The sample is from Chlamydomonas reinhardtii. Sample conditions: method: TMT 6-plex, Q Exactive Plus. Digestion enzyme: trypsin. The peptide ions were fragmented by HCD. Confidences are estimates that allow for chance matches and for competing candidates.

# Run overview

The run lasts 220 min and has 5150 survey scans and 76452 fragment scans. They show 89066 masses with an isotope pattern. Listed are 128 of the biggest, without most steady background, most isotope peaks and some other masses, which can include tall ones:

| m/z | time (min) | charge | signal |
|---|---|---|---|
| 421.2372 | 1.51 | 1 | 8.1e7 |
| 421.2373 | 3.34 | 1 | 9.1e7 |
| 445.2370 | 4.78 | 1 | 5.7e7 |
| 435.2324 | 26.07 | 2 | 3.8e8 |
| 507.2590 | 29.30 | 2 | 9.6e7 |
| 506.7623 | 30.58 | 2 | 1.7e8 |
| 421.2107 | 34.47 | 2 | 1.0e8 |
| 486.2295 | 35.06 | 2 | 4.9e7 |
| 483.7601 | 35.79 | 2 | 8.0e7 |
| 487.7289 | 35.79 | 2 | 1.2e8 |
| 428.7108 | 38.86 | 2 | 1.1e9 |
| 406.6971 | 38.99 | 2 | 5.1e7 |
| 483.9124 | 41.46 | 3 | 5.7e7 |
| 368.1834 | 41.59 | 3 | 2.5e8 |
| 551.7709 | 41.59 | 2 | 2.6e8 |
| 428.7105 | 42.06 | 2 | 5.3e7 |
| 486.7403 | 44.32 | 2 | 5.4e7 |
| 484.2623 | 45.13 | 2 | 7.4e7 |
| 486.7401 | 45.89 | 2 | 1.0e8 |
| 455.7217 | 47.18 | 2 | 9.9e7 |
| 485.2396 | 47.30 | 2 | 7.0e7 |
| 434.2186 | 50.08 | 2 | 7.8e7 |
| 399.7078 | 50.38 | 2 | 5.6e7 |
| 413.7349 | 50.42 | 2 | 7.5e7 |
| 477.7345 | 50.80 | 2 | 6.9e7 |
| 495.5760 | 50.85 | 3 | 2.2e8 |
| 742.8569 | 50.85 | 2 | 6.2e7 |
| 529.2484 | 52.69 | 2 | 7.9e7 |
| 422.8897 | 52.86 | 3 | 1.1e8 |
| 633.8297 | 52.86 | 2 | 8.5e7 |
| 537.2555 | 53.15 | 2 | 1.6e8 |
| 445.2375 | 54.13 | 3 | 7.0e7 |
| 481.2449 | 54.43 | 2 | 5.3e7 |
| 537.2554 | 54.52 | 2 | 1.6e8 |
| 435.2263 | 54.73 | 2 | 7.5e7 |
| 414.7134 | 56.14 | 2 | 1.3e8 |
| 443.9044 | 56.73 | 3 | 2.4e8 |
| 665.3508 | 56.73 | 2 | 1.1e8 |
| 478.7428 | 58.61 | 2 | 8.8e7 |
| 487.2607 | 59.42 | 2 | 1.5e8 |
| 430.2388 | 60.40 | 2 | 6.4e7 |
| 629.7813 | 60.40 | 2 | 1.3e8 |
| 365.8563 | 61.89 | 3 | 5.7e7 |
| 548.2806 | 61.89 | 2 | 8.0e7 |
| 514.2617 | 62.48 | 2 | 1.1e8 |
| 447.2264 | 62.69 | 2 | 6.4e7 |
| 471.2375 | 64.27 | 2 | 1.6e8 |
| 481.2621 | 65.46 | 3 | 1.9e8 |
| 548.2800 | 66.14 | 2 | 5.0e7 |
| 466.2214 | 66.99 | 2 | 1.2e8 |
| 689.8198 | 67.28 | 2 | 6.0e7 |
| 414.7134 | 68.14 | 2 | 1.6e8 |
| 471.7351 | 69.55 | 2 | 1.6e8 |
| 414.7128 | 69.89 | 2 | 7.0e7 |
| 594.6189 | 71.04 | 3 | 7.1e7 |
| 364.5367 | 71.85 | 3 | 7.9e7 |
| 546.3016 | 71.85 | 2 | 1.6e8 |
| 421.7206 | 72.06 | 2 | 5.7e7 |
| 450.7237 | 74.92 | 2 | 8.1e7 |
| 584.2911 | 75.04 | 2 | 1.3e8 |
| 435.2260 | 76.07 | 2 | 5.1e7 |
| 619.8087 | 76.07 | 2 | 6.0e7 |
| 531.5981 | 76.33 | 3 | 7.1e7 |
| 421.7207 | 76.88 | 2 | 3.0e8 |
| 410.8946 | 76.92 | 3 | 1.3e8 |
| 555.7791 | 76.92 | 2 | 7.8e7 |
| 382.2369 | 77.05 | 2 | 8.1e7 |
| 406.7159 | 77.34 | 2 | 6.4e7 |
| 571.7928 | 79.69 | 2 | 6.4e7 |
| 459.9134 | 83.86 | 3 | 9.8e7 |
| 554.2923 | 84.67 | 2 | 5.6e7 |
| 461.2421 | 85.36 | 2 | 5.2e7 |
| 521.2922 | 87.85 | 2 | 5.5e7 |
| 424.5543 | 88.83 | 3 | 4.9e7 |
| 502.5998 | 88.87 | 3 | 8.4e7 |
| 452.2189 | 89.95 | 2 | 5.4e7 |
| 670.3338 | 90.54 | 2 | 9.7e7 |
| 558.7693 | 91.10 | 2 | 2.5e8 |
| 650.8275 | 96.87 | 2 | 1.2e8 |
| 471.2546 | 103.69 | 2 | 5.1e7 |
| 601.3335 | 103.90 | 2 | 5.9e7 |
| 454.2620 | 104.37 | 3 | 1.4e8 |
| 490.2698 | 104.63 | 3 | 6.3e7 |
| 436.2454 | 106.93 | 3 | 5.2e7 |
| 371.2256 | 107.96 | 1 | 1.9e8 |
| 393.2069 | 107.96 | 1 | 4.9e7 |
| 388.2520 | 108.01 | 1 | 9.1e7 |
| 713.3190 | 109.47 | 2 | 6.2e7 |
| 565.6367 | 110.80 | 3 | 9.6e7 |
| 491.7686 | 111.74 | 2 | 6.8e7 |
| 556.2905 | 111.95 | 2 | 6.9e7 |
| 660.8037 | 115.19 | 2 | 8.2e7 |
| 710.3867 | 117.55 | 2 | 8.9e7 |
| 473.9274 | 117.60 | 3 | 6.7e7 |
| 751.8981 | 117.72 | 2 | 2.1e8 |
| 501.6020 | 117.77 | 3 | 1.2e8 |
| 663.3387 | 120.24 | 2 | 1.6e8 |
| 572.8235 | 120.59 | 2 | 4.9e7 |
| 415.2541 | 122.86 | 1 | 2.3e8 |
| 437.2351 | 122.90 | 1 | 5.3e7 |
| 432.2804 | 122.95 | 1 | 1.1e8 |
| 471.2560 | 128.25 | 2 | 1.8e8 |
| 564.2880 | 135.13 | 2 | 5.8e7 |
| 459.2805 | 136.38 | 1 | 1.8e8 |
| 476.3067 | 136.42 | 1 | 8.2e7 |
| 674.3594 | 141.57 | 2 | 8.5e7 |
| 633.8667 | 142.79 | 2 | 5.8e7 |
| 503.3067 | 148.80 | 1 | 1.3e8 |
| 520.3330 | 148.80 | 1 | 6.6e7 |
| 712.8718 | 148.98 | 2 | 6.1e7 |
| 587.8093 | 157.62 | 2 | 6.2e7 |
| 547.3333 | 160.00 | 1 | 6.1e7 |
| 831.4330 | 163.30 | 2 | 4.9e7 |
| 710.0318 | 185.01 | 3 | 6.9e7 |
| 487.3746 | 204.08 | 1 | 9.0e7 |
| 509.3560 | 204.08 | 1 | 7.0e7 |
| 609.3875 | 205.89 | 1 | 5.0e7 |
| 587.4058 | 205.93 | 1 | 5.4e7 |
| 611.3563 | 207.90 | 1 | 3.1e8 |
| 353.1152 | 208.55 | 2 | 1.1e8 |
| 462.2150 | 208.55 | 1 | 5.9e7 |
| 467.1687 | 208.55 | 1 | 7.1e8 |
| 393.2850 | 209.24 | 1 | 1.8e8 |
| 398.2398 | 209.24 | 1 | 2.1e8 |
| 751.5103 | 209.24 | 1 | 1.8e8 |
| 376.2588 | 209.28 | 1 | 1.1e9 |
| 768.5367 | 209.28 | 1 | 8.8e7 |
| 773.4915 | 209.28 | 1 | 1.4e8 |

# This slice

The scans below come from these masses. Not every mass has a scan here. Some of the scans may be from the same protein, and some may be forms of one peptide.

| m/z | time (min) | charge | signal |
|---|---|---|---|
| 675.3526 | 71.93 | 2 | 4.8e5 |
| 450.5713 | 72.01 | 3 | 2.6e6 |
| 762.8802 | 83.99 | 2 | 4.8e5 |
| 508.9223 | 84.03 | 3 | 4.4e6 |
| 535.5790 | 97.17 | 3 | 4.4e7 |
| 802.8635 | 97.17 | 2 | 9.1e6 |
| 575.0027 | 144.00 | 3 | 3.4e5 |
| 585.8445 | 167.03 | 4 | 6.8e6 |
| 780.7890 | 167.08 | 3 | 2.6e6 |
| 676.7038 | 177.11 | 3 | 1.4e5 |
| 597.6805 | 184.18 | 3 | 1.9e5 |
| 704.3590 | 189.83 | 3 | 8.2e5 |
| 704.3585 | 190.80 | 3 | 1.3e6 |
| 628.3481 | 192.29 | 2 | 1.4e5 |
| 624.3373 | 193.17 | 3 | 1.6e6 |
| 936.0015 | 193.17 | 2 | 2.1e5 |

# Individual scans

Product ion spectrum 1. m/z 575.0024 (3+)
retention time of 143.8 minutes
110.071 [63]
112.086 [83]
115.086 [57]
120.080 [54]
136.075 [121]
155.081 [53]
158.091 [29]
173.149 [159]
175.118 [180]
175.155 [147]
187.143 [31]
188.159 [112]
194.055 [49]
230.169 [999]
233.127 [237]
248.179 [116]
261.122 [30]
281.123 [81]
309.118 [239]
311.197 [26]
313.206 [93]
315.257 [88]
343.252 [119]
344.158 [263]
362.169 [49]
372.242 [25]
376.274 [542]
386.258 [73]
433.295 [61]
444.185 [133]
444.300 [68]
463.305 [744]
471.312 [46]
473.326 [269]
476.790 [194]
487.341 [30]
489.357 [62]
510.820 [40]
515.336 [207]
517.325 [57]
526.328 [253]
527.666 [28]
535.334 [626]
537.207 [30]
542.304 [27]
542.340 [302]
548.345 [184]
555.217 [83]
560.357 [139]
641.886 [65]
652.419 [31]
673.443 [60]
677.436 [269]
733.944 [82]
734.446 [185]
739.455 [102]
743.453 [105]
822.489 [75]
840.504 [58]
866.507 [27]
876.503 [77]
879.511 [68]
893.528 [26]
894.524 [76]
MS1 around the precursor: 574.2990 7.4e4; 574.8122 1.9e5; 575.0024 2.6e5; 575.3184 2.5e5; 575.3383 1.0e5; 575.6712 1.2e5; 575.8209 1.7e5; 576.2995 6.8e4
Labelled peaks: 230.169 -> tag ion, 376.274 -> y1, 542.340 -> prec-H3PO4(3+), 473.326 -> y2, 515.336 -> b3, 476.790 -> b7-H3PO4(2+), 560.357 -> y3, 343.252 -> b1, 315.257 -> a1, 112.086 -> imm R-NH3, 444.300 -> b2, 641.886 -> y10-H3PO4(2+), 673.443 -> y4, 487.341 -> a3
Rank 1: [TMT6plex]-LTAPTRT[Phospho]ISPK[TMT6plex] - moderate, 70%; else [TMT6plex]-LTAPT[Phospho]RTISPK[TMT6plex] - very weak, 30%

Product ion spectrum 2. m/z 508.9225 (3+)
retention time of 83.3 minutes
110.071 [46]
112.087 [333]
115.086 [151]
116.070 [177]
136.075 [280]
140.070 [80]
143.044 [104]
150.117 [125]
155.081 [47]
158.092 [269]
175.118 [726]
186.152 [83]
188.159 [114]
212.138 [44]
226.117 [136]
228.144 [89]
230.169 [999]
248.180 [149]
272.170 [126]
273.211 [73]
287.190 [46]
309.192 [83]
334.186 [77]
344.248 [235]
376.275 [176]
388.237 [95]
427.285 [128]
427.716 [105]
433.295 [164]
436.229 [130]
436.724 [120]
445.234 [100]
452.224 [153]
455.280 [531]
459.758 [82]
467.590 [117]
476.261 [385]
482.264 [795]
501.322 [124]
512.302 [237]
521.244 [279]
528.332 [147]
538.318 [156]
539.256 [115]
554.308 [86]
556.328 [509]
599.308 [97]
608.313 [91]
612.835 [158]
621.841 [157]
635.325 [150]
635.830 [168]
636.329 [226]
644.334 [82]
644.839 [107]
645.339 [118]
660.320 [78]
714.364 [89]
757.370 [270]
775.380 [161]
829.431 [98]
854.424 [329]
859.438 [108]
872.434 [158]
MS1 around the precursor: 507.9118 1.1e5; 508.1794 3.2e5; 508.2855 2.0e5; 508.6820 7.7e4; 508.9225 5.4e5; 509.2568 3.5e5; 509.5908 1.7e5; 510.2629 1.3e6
Labelled peaks: 230.169 -> tag ion, 175.118 -> y1, 455.280 -> b2, 476.261 -> prec-H3PO4(3+), 112.087 -> imm R-NH3, 136.075 -> imm Y, 521.244 -> y5-H2O, 158.092 -> y1-NH3, 775.380 -> y7-NH3, 872.434 -> y8-NH3, 538.318 -> b3-H3PO4, 452.224 -> y4, 436.229 -> y8-H2O(2+), 427.285 -> a2, 436.724 -> y8-NH3(2+), 539.256 -> y5, 445.234 -> y8(2+)
Rank 1: [TMT6plex]-PQT[Phospho]PPRSGGYR - moderate, 80%; else [TMT6plex]-PQTPPRS[Phospho]GGYR - very weak, 15%

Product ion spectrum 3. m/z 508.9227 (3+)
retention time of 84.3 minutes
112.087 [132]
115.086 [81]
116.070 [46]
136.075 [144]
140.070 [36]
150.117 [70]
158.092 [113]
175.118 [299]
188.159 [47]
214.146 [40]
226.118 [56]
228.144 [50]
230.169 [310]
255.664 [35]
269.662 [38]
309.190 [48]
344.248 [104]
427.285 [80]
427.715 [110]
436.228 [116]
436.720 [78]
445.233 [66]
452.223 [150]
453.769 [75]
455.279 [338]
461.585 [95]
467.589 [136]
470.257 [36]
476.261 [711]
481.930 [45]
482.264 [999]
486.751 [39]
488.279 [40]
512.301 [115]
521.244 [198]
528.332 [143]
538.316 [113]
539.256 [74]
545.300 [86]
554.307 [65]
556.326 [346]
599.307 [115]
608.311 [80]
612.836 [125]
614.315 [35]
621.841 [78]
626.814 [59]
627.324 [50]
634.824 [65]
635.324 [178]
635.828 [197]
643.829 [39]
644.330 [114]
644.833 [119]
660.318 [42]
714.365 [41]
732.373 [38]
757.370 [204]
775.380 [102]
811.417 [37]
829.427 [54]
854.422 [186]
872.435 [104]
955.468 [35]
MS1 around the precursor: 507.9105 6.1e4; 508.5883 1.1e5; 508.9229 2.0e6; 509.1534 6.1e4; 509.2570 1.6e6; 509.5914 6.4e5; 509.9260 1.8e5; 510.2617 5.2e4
Labelled peaks: 476.261 -> prec-H3PO4(3+), 455.279 -> b2, 230.169 -> tag ion, 175.118 -> y1, 521.244 -> y5-H2O, 452.223 -> y4, 136.075 -> imm Y, 112.087 -> imm R-NH3, 436.228 -> y8-H2O(2+), 538.316 -> b3-H3PO4, 158.092 -> y1-NH3, 872.435 -> y8-NH3, 775.380 -> y7-NH3, 545.300 -> b9-H3PO4(2+), 427.285 -> a2, 436.720 -> y8-NH3(2+), 539.256 -> y5, 445.233 -> y8(2+), 488.279 -> b7-H3PO4(2+), 486.751 -> y9-H3PO4(2+)
Rank 1: [TMT6plex]-PQT[Phospho]PPRSGGYR - strong, 90%; else [TMT6plex]-PQTPPRS[Phospho]GGYR - very weak, 10%

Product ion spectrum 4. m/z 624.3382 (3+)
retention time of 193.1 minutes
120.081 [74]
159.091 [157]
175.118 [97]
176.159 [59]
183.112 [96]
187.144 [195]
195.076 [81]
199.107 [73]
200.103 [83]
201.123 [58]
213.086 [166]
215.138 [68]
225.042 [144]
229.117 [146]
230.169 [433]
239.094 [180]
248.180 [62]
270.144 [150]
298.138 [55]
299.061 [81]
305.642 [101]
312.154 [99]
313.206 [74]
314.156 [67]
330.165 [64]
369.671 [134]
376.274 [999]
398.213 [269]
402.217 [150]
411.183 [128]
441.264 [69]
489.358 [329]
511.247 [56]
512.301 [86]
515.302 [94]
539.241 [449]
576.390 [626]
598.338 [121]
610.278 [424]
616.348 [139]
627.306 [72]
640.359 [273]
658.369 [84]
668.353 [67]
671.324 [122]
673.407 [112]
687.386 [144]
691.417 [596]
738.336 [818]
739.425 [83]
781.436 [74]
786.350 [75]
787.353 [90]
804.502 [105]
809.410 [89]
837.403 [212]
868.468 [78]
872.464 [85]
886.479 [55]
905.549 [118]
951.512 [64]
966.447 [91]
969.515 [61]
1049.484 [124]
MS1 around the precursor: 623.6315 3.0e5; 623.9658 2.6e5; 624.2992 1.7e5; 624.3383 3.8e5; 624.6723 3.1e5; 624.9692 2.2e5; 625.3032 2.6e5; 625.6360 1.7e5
Labelled peaks: 376.274 -> y1, 738.336 -> b5, 576.390 -> y3, 691.417 -> y4, 539.241 -> b3, 230.169 -> tag ion, 610.278 -> b4, 489.358 -> y2, 640.359 -> b5-H3PO4, 837.403 -> b6, 187.144 -> internal TL-CO, 229.117 -> internal VE, 411.183 -> b1, 1049.484 -> b8-H2O, 905.549 -> y6, 673.407 -> y4-H2O, 804.502 -> y5, 312.154 -> internal VET-H2O, 183.112 -> internal SL-H2O, 966.447 -> b7, 809.410 -> a6, 512.301 -> b4-H3PO4, 658.369 -> y10-NH3(2+), 200.103 -> internal AQ, 739.425 -> b6-H3PO4, 868.468 -> b7-H3PO4, 441.264 -> b3-H3PO4, 215.138 -> internal TL, 330.165 -> internal VET, 969.515 -> b8-H3PO4, 201.123 -> internal SL, 511.247 -> a3
Rank 1: [TMT6plex]-T[Phospho]GAAQVETLDSLK[TMT6plex] - very strong, 99%

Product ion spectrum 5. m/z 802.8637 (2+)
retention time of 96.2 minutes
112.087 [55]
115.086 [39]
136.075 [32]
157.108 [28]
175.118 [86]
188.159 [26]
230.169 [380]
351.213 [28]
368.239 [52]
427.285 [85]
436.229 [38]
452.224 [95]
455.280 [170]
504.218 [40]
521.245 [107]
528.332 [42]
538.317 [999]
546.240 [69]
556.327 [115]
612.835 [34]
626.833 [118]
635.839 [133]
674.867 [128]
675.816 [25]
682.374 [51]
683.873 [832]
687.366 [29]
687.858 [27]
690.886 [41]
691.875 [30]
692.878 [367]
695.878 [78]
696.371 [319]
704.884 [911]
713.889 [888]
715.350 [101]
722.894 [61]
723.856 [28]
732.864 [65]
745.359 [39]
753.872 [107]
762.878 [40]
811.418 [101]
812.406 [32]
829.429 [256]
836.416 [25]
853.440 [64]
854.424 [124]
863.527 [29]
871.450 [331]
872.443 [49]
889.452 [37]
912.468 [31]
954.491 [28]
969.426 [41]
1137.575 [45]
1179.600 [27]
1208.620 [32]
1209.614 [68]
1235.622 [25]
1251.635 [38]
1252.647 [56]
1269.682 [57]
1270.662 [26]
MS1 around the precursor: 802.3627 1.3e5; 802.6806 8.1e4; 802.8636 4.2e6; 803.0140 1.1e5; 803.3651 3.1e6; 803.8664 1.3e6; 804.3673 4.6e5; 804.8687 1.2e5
Against scan 3, this peptide measures about 79.97 Da heavier. Recurring here: that scan's b2, y1 and y4.
Labelled peaks: 538.317 -> b3-H3PO4, 230.169 -> tag ion, 871.450 -> y8-H3PO4, 455.280 -> b2, 521.245 -> y5-H3PO4, 753.872 -> prec-H3PO4(2+), 715.350 -> b4-H2O, 452.224 -> y4, 175.118 -> y1, 427.285 -> a2, 112.087 -> imm R-NH3, 969.426 -> y8, 436.229 -> y8-H3PO4(2+), 136.075 -> imm Y, 812.406 -> b5-H2O, 157.108 -> y1-H2O, 351.213 -> internal PPR
Rank 1: [TMT6plex]-PQT[Phospho]PPRS[Phospho]GGYR - very strong, 99%

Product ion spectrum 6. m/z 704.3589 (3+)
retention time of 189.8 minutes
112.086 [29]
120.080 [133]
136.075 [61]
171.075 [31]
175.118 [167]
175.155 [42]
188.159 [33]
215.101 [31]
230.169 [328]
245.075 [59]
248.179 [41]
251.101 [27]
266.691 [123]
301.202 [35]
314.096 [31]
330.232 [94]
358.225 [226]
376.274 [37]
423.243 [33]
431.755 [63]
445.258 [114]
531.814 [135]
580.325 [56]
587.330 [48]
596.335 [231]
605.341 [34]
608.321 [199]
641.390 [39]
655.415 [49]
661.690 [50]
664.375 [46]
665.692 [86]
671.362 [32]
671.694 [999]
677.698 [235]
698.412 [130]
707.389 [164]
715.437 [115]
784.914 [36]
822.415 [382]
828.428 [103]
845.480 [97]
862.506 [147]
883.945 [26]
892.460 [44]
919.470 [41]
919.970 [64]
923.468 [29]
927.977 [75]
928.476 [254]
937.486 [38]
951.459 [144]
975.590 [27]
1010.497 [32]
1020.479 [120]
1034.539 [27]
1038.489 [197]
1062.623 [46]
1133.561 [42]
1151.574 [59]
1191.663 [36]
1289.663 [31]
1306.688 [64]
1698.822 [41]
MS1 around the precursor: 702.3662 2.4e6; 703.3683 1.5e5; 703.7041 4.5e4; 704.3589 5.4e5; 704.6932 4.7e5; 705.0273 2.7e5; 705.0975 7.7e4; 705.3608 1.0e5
Labelled peaks: 671.694 -> prec-H3PO4(3+), 822.415 -> b5, 230.169 -> tag ion, 596.335 -> y9-H3PO4(2+), 358.225 -> b1, 608.321 -> b3, 1038.489 -> b7, 175.118 -> y1, 707.389 -> b4, 862.506 -> y6-H3PO4, 951.459 -> b6, 531.814 -> y8-H3PO4(2+), 120.080 -> imm F, 266.691 -> y2(2+), 1020.479 -> b7-H2O, 715.437 -> y5-H3PO4, 445.258 -> b2, 828.428 -> y13-H3PO4(2+), 330.232 -> a1, 1306.688 -> y10-H3PO4, 431.755 -> y6-H3PO4(2+), 136.075 -> imm Y, 1151.574 -> b8, 245.075 -> internal DE, 580.325 -> a3, 1062.623 -> y8-H3PO4, 1133.561 -> b8-H2O, 1191.663 -> y9-H3PO4, 784.914 -> y12-H3PO4(2+), 301.202 -> y3-H3PO4(2+), 1010.497 -> a7, 215.101 -> internal VD, 112.086 -> imm R-NH3, 923.468 -> a6, 975.590 -> y7-H3PO4, 251.101 -> internal SY
Rank 1: [TMT6plex]-QSYVDESLFGGS[Phospho]K[TMT6plex]R - very strong, 99%

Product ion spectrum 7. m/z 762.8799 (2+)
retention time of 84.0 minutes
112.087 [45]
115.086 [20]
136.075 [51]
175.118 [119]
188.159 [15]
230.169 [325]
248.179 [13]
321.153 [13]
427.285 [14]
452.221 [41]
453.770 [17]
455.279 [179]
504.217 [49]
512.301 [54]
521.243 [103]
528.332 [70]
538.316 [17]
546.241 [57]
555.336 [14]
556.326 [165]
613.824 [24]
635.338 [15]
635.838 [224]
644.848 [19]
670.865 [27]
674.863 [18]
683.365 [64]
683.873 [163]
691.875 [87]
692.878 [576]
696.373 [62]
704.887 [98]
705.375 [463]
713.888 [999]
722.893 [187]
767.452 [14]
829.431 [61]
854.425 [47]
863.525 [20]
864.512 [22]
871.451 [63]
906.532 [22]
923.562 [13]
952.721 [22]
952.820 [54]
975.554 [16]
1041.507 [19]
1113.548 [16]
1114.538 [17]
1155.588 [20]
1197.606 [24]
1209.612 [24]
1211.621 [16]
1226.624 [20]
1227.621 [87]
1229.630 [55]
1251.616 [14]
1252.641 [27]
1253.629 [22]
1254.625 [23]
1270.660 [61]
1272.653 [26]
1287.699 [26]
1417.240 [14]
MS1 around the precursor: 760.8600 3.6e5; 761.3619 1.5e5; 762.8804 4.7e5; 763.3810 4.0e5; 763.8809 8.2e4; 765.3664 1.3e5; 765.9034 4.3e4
The same neutral mass as scan 3, at another charge and at about the same time. A modification may sit on another residue here, which would move the fragments between the two sites. The peaks in common include scan 3's b2, y1 and y4.
Labelled peaks: 713.888 -> prec-H3PO4(2+), 230.169 -> tag ion, 455.279 -> b2, 556.326 -> b3, 175.118 -> y1, 521.243 -> y5-H3PO4, 528.332 -> a3, 871.451 -> y8-H3PO4, 136.075 -> imm Y, 112.087 -> imm R-NH3, 452.221 -> y4, 906.532 -> b6, 538.316 -> b3-H2O, 453.770 -> b6(2+), 975.554 -> b7-H3PO4, 427.285 -> a2, 321.153 -> y2-NH3
Rank 1: [TMT6plex]-PQTPPRS[Phospho]GGYR - very strong, 99%

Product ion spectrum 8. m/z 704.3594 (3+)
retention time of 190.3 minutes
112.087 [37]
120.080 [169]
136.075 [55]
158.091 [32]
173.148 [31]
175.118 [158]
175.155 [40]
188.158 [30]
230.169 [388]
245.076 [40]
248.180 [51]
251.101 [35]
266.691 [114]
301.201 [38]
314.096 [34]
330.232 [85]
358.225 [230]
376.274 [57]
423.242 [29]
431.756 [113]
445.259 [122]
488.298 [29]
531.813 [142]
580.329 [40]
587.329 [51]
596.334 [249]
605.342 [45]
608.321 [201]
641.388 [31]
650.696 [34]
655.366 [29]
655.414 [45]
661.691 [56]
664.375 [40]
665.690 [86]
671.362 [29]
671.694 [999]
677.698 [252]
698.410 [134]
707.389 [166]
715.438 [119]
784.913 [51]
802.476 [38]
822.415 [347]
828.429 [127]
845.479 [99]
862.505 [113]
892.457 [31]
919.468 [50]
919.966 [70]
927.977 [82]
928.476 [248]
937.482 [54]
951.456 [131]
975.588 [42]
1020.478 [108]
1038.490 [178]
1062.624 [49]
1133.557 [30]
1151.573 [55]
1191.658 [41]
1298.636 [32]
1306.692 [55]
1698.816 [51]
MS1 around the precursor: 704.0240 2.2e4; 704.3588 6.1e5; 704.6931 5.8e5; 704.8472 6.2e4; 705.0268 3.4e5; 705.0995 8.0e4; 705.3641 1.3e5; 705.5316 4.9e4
Same precursor as scan 6. Shared peaks include that scan's b3, b4, b5, b6, b7, b8, y1 and y2(2+).
Labelled peaks: 671.694 -> prec-H3PO4(3+), 230.169 -> tag ion, 822.415 -> b5, 596.334 -> y9-H3PO4(2+), 358.225 -> b1, 608.321 -> b3, 1038.490 -> b7, 120.080 -> imm F, 707.389 -> b4, 175.118 -> y1, 531.813 -> y8-H3PO4(2+), 951.456 -> b6, 828.429 -> y13-H3PO4(2+), 445.259 -> b2, 715.438 -> y5-H3PO4, 266.691 -> y2(2+), 862.505 -> y6-H3PO4, 431.756 -> y6-H3PO4(2+), 1020.478 -> b7-H2O, 330.232 -> a1, 1306.692 -> y10-H3PO4, 1151.573 -> b8, 136.075 -> imm Y, 784.913 -> y12-H3PO4(2+), 1062.624 -> y8-H3PO4, 975.588 -> y7-H3PO4, 1191.658 -> y9-H3PO4, 580.329 -> a3, 245.076 -> internal DE, 301.201 -> y3-H3PO4(2+), 112.087 -> imm R-NH3, 251.101 -> internal SY, 158.091 -> y1-NH3, 1298.636 -> b9, 1133.557 -> b8-H2O, 488.298 -> y7-H3PO4(2+)
Rank 1: [TMT6plex]-QSYVDESLFGGS[Phospho]K[TMT6plex]R - very strong, 99%

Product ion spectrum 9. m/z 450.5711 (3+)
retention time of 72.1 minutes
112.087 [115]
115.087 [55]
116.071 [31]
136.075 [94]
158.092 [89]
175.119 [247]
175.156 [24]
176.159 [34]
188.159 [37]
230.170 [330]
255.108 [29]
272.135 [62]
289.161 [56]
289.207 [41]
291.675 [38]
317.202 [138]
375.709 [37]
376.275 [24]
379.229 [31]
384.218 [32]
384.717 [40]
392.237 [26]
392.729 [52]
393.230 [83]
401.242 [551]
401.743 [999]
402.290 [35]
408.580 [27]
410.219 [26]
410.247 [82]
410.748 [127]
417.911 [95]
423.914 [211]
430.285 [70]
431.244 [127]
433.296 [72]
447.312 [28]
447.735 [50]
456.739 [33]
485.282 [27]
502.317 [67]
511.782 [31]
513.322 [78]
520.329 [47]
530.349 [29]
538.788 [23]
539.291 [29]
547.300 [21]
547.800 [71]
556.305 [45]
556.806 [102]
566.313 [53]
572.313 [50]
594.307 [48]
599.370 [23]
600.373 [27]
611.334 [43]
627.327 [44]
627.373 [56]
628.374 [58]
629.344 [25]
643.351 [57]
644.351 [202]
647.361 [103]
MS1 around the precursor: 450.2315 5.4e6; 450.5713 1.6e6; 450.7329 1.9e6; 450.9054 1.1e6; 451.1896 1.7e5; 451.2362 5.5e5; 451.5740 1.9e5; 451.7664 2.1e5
Labelled peaks: 230.170 -> tag ion, 317.202 -> b1, 431.244 -> b3, 112.087 -> imm R-NH3, 417.911 -> prec-H3PO4(3+), 136.075 -> imm Y, 433.296 -> y2, 502.317 -> y3-H3PO4, 566.313 -> a4, 594.307 -> b4, 289.207 -> a1, 375.709 -> b5(2+), 410.219 -> b6-H3PO4(2+), 376.275 -> y1
Rank 1: [TMT6plex]-SGGYRS[Phospho]GK[TMT6plex] - strong, 85%

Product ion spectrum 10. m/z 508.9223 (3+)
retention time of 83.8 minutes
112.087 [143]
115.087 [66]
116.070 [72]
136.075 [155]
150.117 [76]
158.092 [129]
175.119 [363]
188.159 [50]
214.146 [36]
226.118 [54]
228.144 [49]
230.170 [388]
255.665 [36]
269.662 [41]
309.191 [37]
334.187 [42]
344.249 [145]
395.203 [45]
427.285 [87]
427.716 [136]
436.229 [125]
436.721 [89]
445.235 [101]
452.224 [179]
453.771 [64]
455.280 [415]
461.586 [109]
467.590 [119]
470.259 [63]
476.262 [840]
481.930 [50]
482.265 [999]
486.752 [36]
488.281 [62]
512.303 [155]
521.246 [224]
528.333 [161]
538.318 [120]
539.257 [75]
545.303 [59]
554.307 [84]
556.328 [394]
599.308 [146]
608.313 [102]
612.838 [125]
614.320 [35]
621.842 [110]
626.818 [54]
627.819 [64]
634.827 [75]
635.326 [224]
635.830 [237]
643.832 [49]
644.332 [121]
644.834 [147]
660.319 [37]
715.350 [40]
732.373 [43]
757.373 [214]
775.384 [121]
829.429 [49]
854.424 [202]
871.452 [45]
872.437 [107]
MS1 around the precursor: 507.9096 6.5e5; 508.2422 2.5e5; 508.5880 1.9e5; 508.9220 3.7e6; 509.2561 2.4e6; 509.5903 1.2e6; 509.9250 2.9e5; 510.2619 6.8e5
The same neutral mass as scan 7, in a different charge state and at about the same time. A modification may sit on another residue here, which would move the fragments between the two sites. Recurring here: that scan's b2, y1 and y4.
Labelled peaks: 476.262 -> prec-H3PO4(3+), 455.280 -> b2, 230.170 -> tag ion, 175.119 -> y1, 521.246 -> y5-H2O, 452.224 -> y4, 136.075 -> imm Y, 112.087 -> imm R-NH3, 158.092 -> y1-NH3, 436.229 -> y8-H2O(2+), 775.384 -> y7-NH3, 538.318 -> b3-H3PO4, 872.437 -> y8-NH3, 445.235 -> y8(2+), 436.721 -> y8-NH3(2+), 427.285 -> a2, 539.257 -> y5, 488.281 -> b7-H3PO4(2+), 545.303 -> b9-H3PO4(2+), 871.452 -> y8-H2O, 395.203 -> y3, 486.752 -> y9-H3PO4(2+)
Rank 1: [TMT6plex]-PQT[Phospho]PPRSGGYR - weak, 60%; else [TMT6plex]-PQTPPRS[Phospho]GGYR - weak, 40%

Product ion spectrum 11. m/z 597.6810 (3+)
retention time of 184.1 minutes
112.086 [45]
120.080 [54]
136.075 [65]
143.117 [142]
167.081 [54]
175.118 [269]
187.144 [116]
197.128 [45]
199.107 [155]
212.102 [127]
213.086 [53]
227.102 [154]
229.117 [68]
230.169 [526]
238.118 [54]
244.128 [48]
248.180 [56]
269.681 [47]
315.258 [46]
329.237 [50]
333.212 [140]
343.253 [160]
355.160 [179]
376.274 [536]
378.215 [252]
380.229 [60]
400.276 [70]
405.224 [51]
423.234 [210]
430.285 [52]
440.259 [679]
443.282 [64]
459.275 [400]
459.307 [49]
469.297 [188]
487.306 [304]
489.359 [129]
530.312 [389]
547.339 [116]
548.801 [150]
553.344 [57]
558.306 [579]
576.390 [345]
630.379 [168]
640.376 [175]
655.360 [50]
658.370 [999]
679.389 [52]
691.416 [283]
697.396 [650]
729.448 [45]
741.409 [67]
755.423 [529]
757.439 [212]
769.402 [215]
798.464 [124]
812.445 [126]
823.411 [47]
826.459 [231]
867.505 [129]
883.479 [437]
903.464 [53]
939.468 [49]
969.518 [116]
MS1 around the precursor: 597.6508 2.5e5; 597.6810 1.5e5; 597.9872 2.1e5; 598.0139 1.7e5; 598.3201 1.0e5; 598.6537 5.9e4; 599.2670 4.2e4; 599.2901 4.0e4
Relative to scan 4, this peptide measures about 79.97 Da lighter. Recurring here: that scan's y1, y2, y3 and y4. Moved by the same mass: that scan's b3 to 459.275, b4 to 530.312, b5 to 658.370, b6 to 757.439.
Labelled peaks: 658.370 -> b5, 376.274 -> y1, 230.169 -> tag ion, 459.275 -> b3, 530.312 -> b4, 576.390 -> y3, 691.416 -> y4, 757.439 -> b6, 630.379 -> a5, 489.359 -> y2, 969.518 -> b8-H2O, 729.448 -> a6
Rank 1: [TMT6plex]-TGAAQVETLDSLK[TMT6plex] - very strong, 99%

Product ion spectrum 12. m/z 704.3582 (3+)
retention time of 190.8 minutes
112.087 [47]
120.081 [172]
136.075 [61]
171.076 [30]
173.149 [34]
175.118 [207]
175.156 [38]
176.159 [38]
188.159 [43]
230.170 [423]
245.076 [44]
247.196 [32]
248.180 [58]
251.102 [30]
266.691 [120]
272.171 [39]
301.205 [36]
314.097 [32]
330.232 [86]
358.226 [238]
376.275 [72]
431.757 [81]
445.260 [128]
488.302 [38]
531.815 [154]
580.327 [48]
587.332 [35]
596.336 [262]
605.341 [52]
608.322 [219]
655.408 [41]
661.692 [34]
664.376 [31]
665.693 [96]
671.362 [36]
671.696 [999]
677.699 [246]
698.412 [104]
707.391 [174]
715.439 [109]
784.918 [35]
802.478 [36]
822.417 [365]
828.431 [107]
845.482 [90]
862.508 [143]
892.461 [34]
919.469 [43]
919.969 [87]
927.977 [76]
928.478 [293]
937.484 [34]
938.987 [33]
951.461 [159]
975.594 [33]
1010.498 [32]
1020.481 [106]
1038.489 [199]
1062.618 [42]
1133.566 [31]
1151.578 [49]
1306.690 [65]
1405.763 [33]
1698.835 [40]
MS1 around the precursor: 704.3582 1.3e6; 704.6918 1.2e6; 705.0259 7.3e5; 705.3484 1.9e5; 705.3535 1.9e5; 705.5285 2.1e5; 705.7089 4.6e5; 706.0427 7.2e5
The same precursor as scan 6. The peaks in common include scan 6's b3, b4, b5, b6, b7, b8, y1 and y2(2+).
Labelled peaks: 671.696 -> prec-H3PO4(3+), 230.170 -> tag ion, 822.417 -> b5, 596.336 -> y9-H3PO4(2+), 358.226 -> b1, 608.322 -> b3, 175.118 -> y1, 1038.489 -> b7, 707.391 -> b4, 120.081 -> imm F, 951.461 -> b6, 531.815 -> y8-H3PO4(2+), 862.508 -> y6-H3PO4, 445.260 -> b2, 266.691 -> y2(2+), 715.439 -> y5-H3PO4, 828.431 -> y13-H3PO4(2+), 1020.481 -> b7-H2O, 330.232 -> a1, 431.757 -> y6-H3PO4(2+), 1306.690 -> y10-H3PO4, 136.075 -> imm Y, 1151.578 -> b8, 580.327 -> a3, 112.087 -> imm R-NH3, 245.076 -> internal DE, 1062.618 -> y8-H3PO4, 488.302 -> y7-H3PO4(2+), 301.205 -> y3-H3PO4(2+), 784.918 -> y12-H3PO4(2+), 1405.763 -> y11-H3PO4, 975.594 -> y7-H3PO4, 1010.498 -> a7, 1133.566 -> b8-H2O, 251.102 -> internal SY
Rank 1: [TMT6plex]-QSYVDESLFGGS[Phospho]K[TMT6plex]R - very strong, 99%

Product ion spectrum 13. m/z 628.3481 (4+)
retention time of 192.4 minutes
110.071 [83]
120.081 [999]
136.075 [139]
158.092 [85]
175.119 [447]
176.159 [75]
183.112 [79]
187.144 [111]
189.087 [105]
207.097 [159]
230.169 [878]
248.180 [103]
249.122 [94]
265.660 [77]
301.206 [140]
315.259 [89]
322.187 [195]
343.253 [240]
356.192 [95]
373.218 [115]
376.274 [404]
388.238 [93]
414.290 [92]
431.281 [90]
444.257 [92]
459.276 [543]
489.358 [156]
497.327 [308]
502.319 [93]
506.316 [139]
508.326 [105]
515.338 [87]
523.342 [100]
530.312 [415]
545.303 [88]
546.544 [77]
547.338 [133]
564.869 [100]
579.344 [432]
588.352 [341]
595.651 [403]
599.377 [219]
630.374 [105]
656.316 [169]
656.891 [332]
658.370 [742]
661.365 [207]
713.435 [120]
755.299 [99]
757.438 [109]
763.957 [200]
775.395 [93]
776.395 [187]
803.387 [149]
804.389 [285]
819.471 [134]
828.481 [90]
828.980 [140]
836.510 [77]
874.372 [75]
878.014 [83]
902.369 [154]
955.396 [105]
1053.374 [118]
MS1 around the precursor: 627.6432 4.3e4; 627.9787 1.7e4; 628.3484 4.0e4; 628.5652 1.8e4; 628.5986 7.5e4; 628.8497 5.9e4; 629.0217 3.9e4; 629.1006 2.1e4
Against scan 11, the neutral mass is about 719.34 Da heavier. Shared peaks include scan 11's b3, b4, b5 and b6.
Labelled peaks: 230.169 -> tag ion, 658.370 -> b5, 459.276 -> b3, 175.119 -> y1, 530.312 -> b4, 656.891 -> y10-H3PO4(2+), 599.377 -> y9-H3PO4(2+), 763.957 -> y12-H3PO4(2+), 828.980 -> y13-H3PO4(2+) 13C, 713.435 -> y11-H3PO4(2+), 373.218 -> y3, 757.438 -> b6, 630.374 -> a5, 508.326 -> y7(2+), 564.869 -> y8(2+), 356.192 -> y3-NH3, 502.319 -> a4, 388.238 -> b2, 444.257 -> y4, 431.281 -> a3, 828.481 -> y13-H3PO4(2+), 545.303 -> y5, 158.092 -> y1-NH3
Rank 1: [TMT6plex]-TGAAQVETLDS[Phospho]LK[TMT6plex]LTAPTR - very strong, 99%

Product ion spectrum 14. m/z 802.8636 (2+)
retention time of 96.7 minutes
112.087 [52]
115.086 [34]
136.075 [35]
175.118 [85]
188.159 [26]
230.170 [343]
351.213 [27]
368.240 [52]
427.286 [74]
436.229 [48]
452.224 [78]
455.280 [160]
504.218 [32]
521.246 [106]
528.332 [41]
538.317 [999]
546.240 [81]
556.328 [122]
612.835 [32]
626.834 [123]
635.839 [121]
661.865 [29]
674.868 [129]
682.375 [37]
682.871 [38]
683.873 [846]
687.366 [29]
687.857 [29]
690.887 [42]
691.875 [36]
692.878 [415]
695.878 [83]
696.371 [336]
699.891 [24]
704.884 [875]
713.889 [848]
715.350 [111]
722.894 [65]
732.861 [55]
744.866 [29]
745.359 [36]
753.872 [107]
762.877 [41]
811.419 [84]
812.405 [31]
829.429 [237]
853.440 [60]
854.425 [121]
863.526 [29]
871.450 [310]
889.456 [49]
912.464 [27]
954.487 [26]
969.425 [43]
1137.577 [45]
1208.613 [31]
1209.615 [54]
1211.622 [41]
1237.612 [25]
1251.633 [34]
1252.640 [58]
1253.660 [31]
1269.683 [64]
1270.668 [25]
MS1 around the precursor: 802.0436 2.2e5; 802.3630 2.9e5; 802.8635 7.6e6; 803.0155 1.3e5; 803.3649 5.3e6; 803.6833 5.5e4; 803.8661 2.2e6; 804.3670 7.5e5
Same precursor as scan 5. Recurring here: that scan's b2, y1, y4 and y8.
Labelled peaks: 538.317 -> b3-H3PO4, 230.170 -> tag ion, 871.450 -> y8-H3PO4, 455.280 -> b2, 715.350 -> b4-H2O, 753.872 -> prec-H3PO4(2+), 521.246 -> y5-H3PO4, 175.118 -> y1, 452.224 -> y4, 427.286 -> a2, 112.087 -> imm R-NH3, 436.229 -> y8-H3PO4(2+), 969.425 -> y8, 136.075 -> imm Y, 812.405 -> b5-H2O, 351.213 -> internal PPR
Rank 1: [TMT6plex]-PQT[Phospho]PPRS[Phospho]GGYR - very strong, 99%

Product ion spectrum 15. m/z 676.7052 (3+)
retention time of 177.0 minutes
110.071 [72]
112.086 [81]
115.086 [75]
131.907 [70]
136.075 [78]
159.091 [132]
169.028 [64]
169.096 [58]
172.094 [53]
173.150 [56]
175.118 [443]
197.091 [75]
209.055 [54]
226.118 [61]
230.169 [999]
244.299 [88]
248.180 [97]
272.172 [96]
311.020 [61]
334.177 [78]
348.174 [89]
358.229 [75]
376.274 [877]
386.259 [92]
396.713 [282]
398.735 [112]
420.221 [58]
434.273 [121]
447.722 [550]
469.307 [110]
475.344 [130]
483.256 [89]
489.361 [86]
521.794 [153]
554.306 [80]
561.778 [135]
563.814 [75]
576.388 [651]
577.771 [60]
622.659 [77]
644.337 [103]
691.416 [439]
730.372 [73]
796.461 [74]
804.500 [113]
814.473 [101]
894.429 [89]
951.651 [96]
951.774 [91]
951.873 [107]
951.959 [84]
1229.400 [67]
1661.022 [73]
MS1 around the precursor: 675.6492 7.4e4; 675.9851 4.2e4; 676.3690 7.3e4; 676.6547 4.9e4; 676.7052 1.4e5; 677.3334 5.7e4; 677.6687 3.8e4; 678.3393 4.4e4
Labelled peaks: 230.169 -> tag ion, 376.274 -> y1, 576.388 -> y3, 447.722 -> b6(2+), 691.416 -> y4, 561.778 -> b8(2+), 804.500 -> y5, 398.735 -> b6-H3PO4(2+), 469.307 -> b2-H3PO4, 894.429 -> b6, 348.174 -> b4(2+), 489.361 -> y2, 112.086 -> imm R-NH3, 796.461 -> b6-H3PO4
Rank 1: [TMT6plex]-RT[Phospho]GAAQVETLDSLK[TMT6plex] at M+1 - very strong, 99%

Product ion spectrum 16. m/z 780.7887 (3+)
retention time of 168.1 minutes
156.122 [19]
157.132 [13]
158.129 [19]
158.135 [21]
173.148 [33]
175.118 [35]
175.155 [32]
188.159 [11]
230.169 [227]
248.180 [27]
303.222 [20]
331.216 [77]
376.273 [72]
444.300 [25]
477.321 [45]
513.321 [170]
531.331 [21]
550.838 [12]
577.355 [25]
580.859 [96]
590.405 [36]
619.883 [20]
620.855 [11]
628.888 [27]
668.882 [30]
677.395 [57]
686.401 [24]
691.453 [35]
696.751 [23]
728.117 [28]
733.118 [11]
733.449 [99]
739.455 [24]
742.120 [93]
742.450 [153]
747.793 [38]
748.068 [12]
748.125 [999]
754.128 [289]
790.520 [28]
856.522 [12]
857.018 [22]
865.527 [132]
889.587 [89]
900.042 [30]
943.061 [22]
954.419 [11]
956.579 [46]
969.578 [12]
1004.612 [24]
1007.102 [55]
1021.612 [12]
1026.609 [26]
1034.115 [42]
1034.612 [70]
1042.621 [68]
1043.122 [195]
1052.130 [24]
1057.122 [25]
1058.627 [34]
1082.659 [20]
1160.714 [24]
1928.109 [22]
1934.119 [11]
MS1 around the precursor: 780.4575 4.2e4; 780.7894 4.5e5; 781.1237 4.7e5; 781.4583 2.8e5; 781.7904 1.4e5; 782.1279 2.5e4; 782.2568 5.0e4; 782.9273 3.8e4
Labelled peaks: 748.125 -> prec-H3PO4(3+), 230.169 -> tag ion, 513.321 -> b3-H3PO4, 865.527 -> y11(2+), 580.859 -> y8(2+), 889.587 -> y6, 331.216 -> b1, 376.273 -> y1, 677.395 -> b8-H3PO4(2+), 956.579 -> y13-H3PO4(2+), 477.321 -> y2, 590.405 -> y3, 691.453 -> y4, 900.042 -> y12-H3PO4(2+), 790.520 -> y5, 444.300 -> b2, 577.355 -> y11(3+), 1004.612 -> y7, 1160.714 -> y8, 857.018 -> y11-NH3(2+), 303.222 -> a1, 619.883 -> b7-H3PO4(2+), 1082.659 -> b6-H3PO4, 856.522 -> y11-H2O(2+)
Rank 1: [TMT6plex]-TIS[Phospho]PK[TMT6plex]DRDVVTLTK[TMT6plex] - very strong, 99%

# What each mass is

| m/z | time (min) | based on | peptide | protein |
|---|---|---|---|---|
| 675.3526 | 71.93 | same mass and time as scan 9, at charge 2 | [TMT6plex]-SGGYRS[Phospho]GK[TMT6plex] | CFAP45 |
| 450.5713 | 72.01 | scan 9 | [TMT6plex]-SGGYRS[Phospho]GK[TMT6plex] | CFAP45 |
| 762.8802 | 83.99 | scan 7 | [TMT6plex]-PQTPPRS[Phospho]GGYR | CFAP45 |
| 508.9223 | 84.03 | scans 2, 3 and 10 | [TMT6plex]-PQT[Phospho]PPRSGGYR (site uncertain) | CFAP45 |
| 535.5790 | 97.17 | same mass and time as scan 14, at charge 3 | [TMT6plex]-PQT[Phospho]PPRS[Phospho]GGYR | CFAP45 |
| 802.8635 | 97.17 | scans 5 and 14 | [TMT6plex]-PQT[Phospho]PPRS[Phospho]GGYR | CFAP45 |
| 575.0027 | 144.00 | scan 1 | [TMT6plex]-LTAPTRT[Phospho]ISPK[TMT6plex] (site uncertain) | CFAP45 |
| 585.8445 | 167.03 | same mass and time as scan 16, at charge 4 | [TMT6plex]-TIS[Phospho]PK[TMT6plex]DRDVVTLTK[TMT6plex] | CFAP45 |
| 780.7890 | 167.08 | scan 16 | [TMT6plex]-TIS[Phospho]PK[TMT6plex]DRDVVTLTK[TMT6plex] | CFAP45 |
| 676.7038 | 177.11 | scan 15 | [TMT6plex]-RT[Phospho]GAAQVETLDSLK[TMT6plex] at M+1 | CFAP45 |
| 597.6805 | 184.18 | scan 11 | [TMT6plex]-TGAAQVETLDSLK[TMT6plex] | CFAP45 |
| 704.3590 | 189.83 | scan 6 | [TMT6plex]-QSYVDESLFGGS[Phospho]K[TMT6plex]R | CFAP45 |
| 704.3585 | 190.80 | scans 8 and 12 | [TMT6plex]-QSYVDESLFGGS[Phospho]K[TMT6plex]R | CFAP45 |
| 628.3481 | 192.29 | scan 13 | [TMT6plex]-TGAAQVETLDS[Phospho]LK[TMT6plex]LTAPTR | CFAP45 |
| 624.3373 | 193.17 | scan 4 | [TMT6plex]-T[Phospho]GAAQVETLDSLK[TMT6plex] | CFAP45 |
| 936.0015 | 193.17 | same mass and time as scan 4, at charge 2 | [TMT6plex]-T[Phospho]GAAQVETLDSLK[TMT6plex] | CFAP45 |

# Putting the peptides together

- Scans 1, 2, 3, 4, 5, 6, 7, 8, 9, 10, 11, 12, 13, 14, 15 and 16: 8 peptides of Cilia- and flagella-associated protein 45 (CFAP45, A8I9E8). These scans cover residues 2-62 of its 501 residues.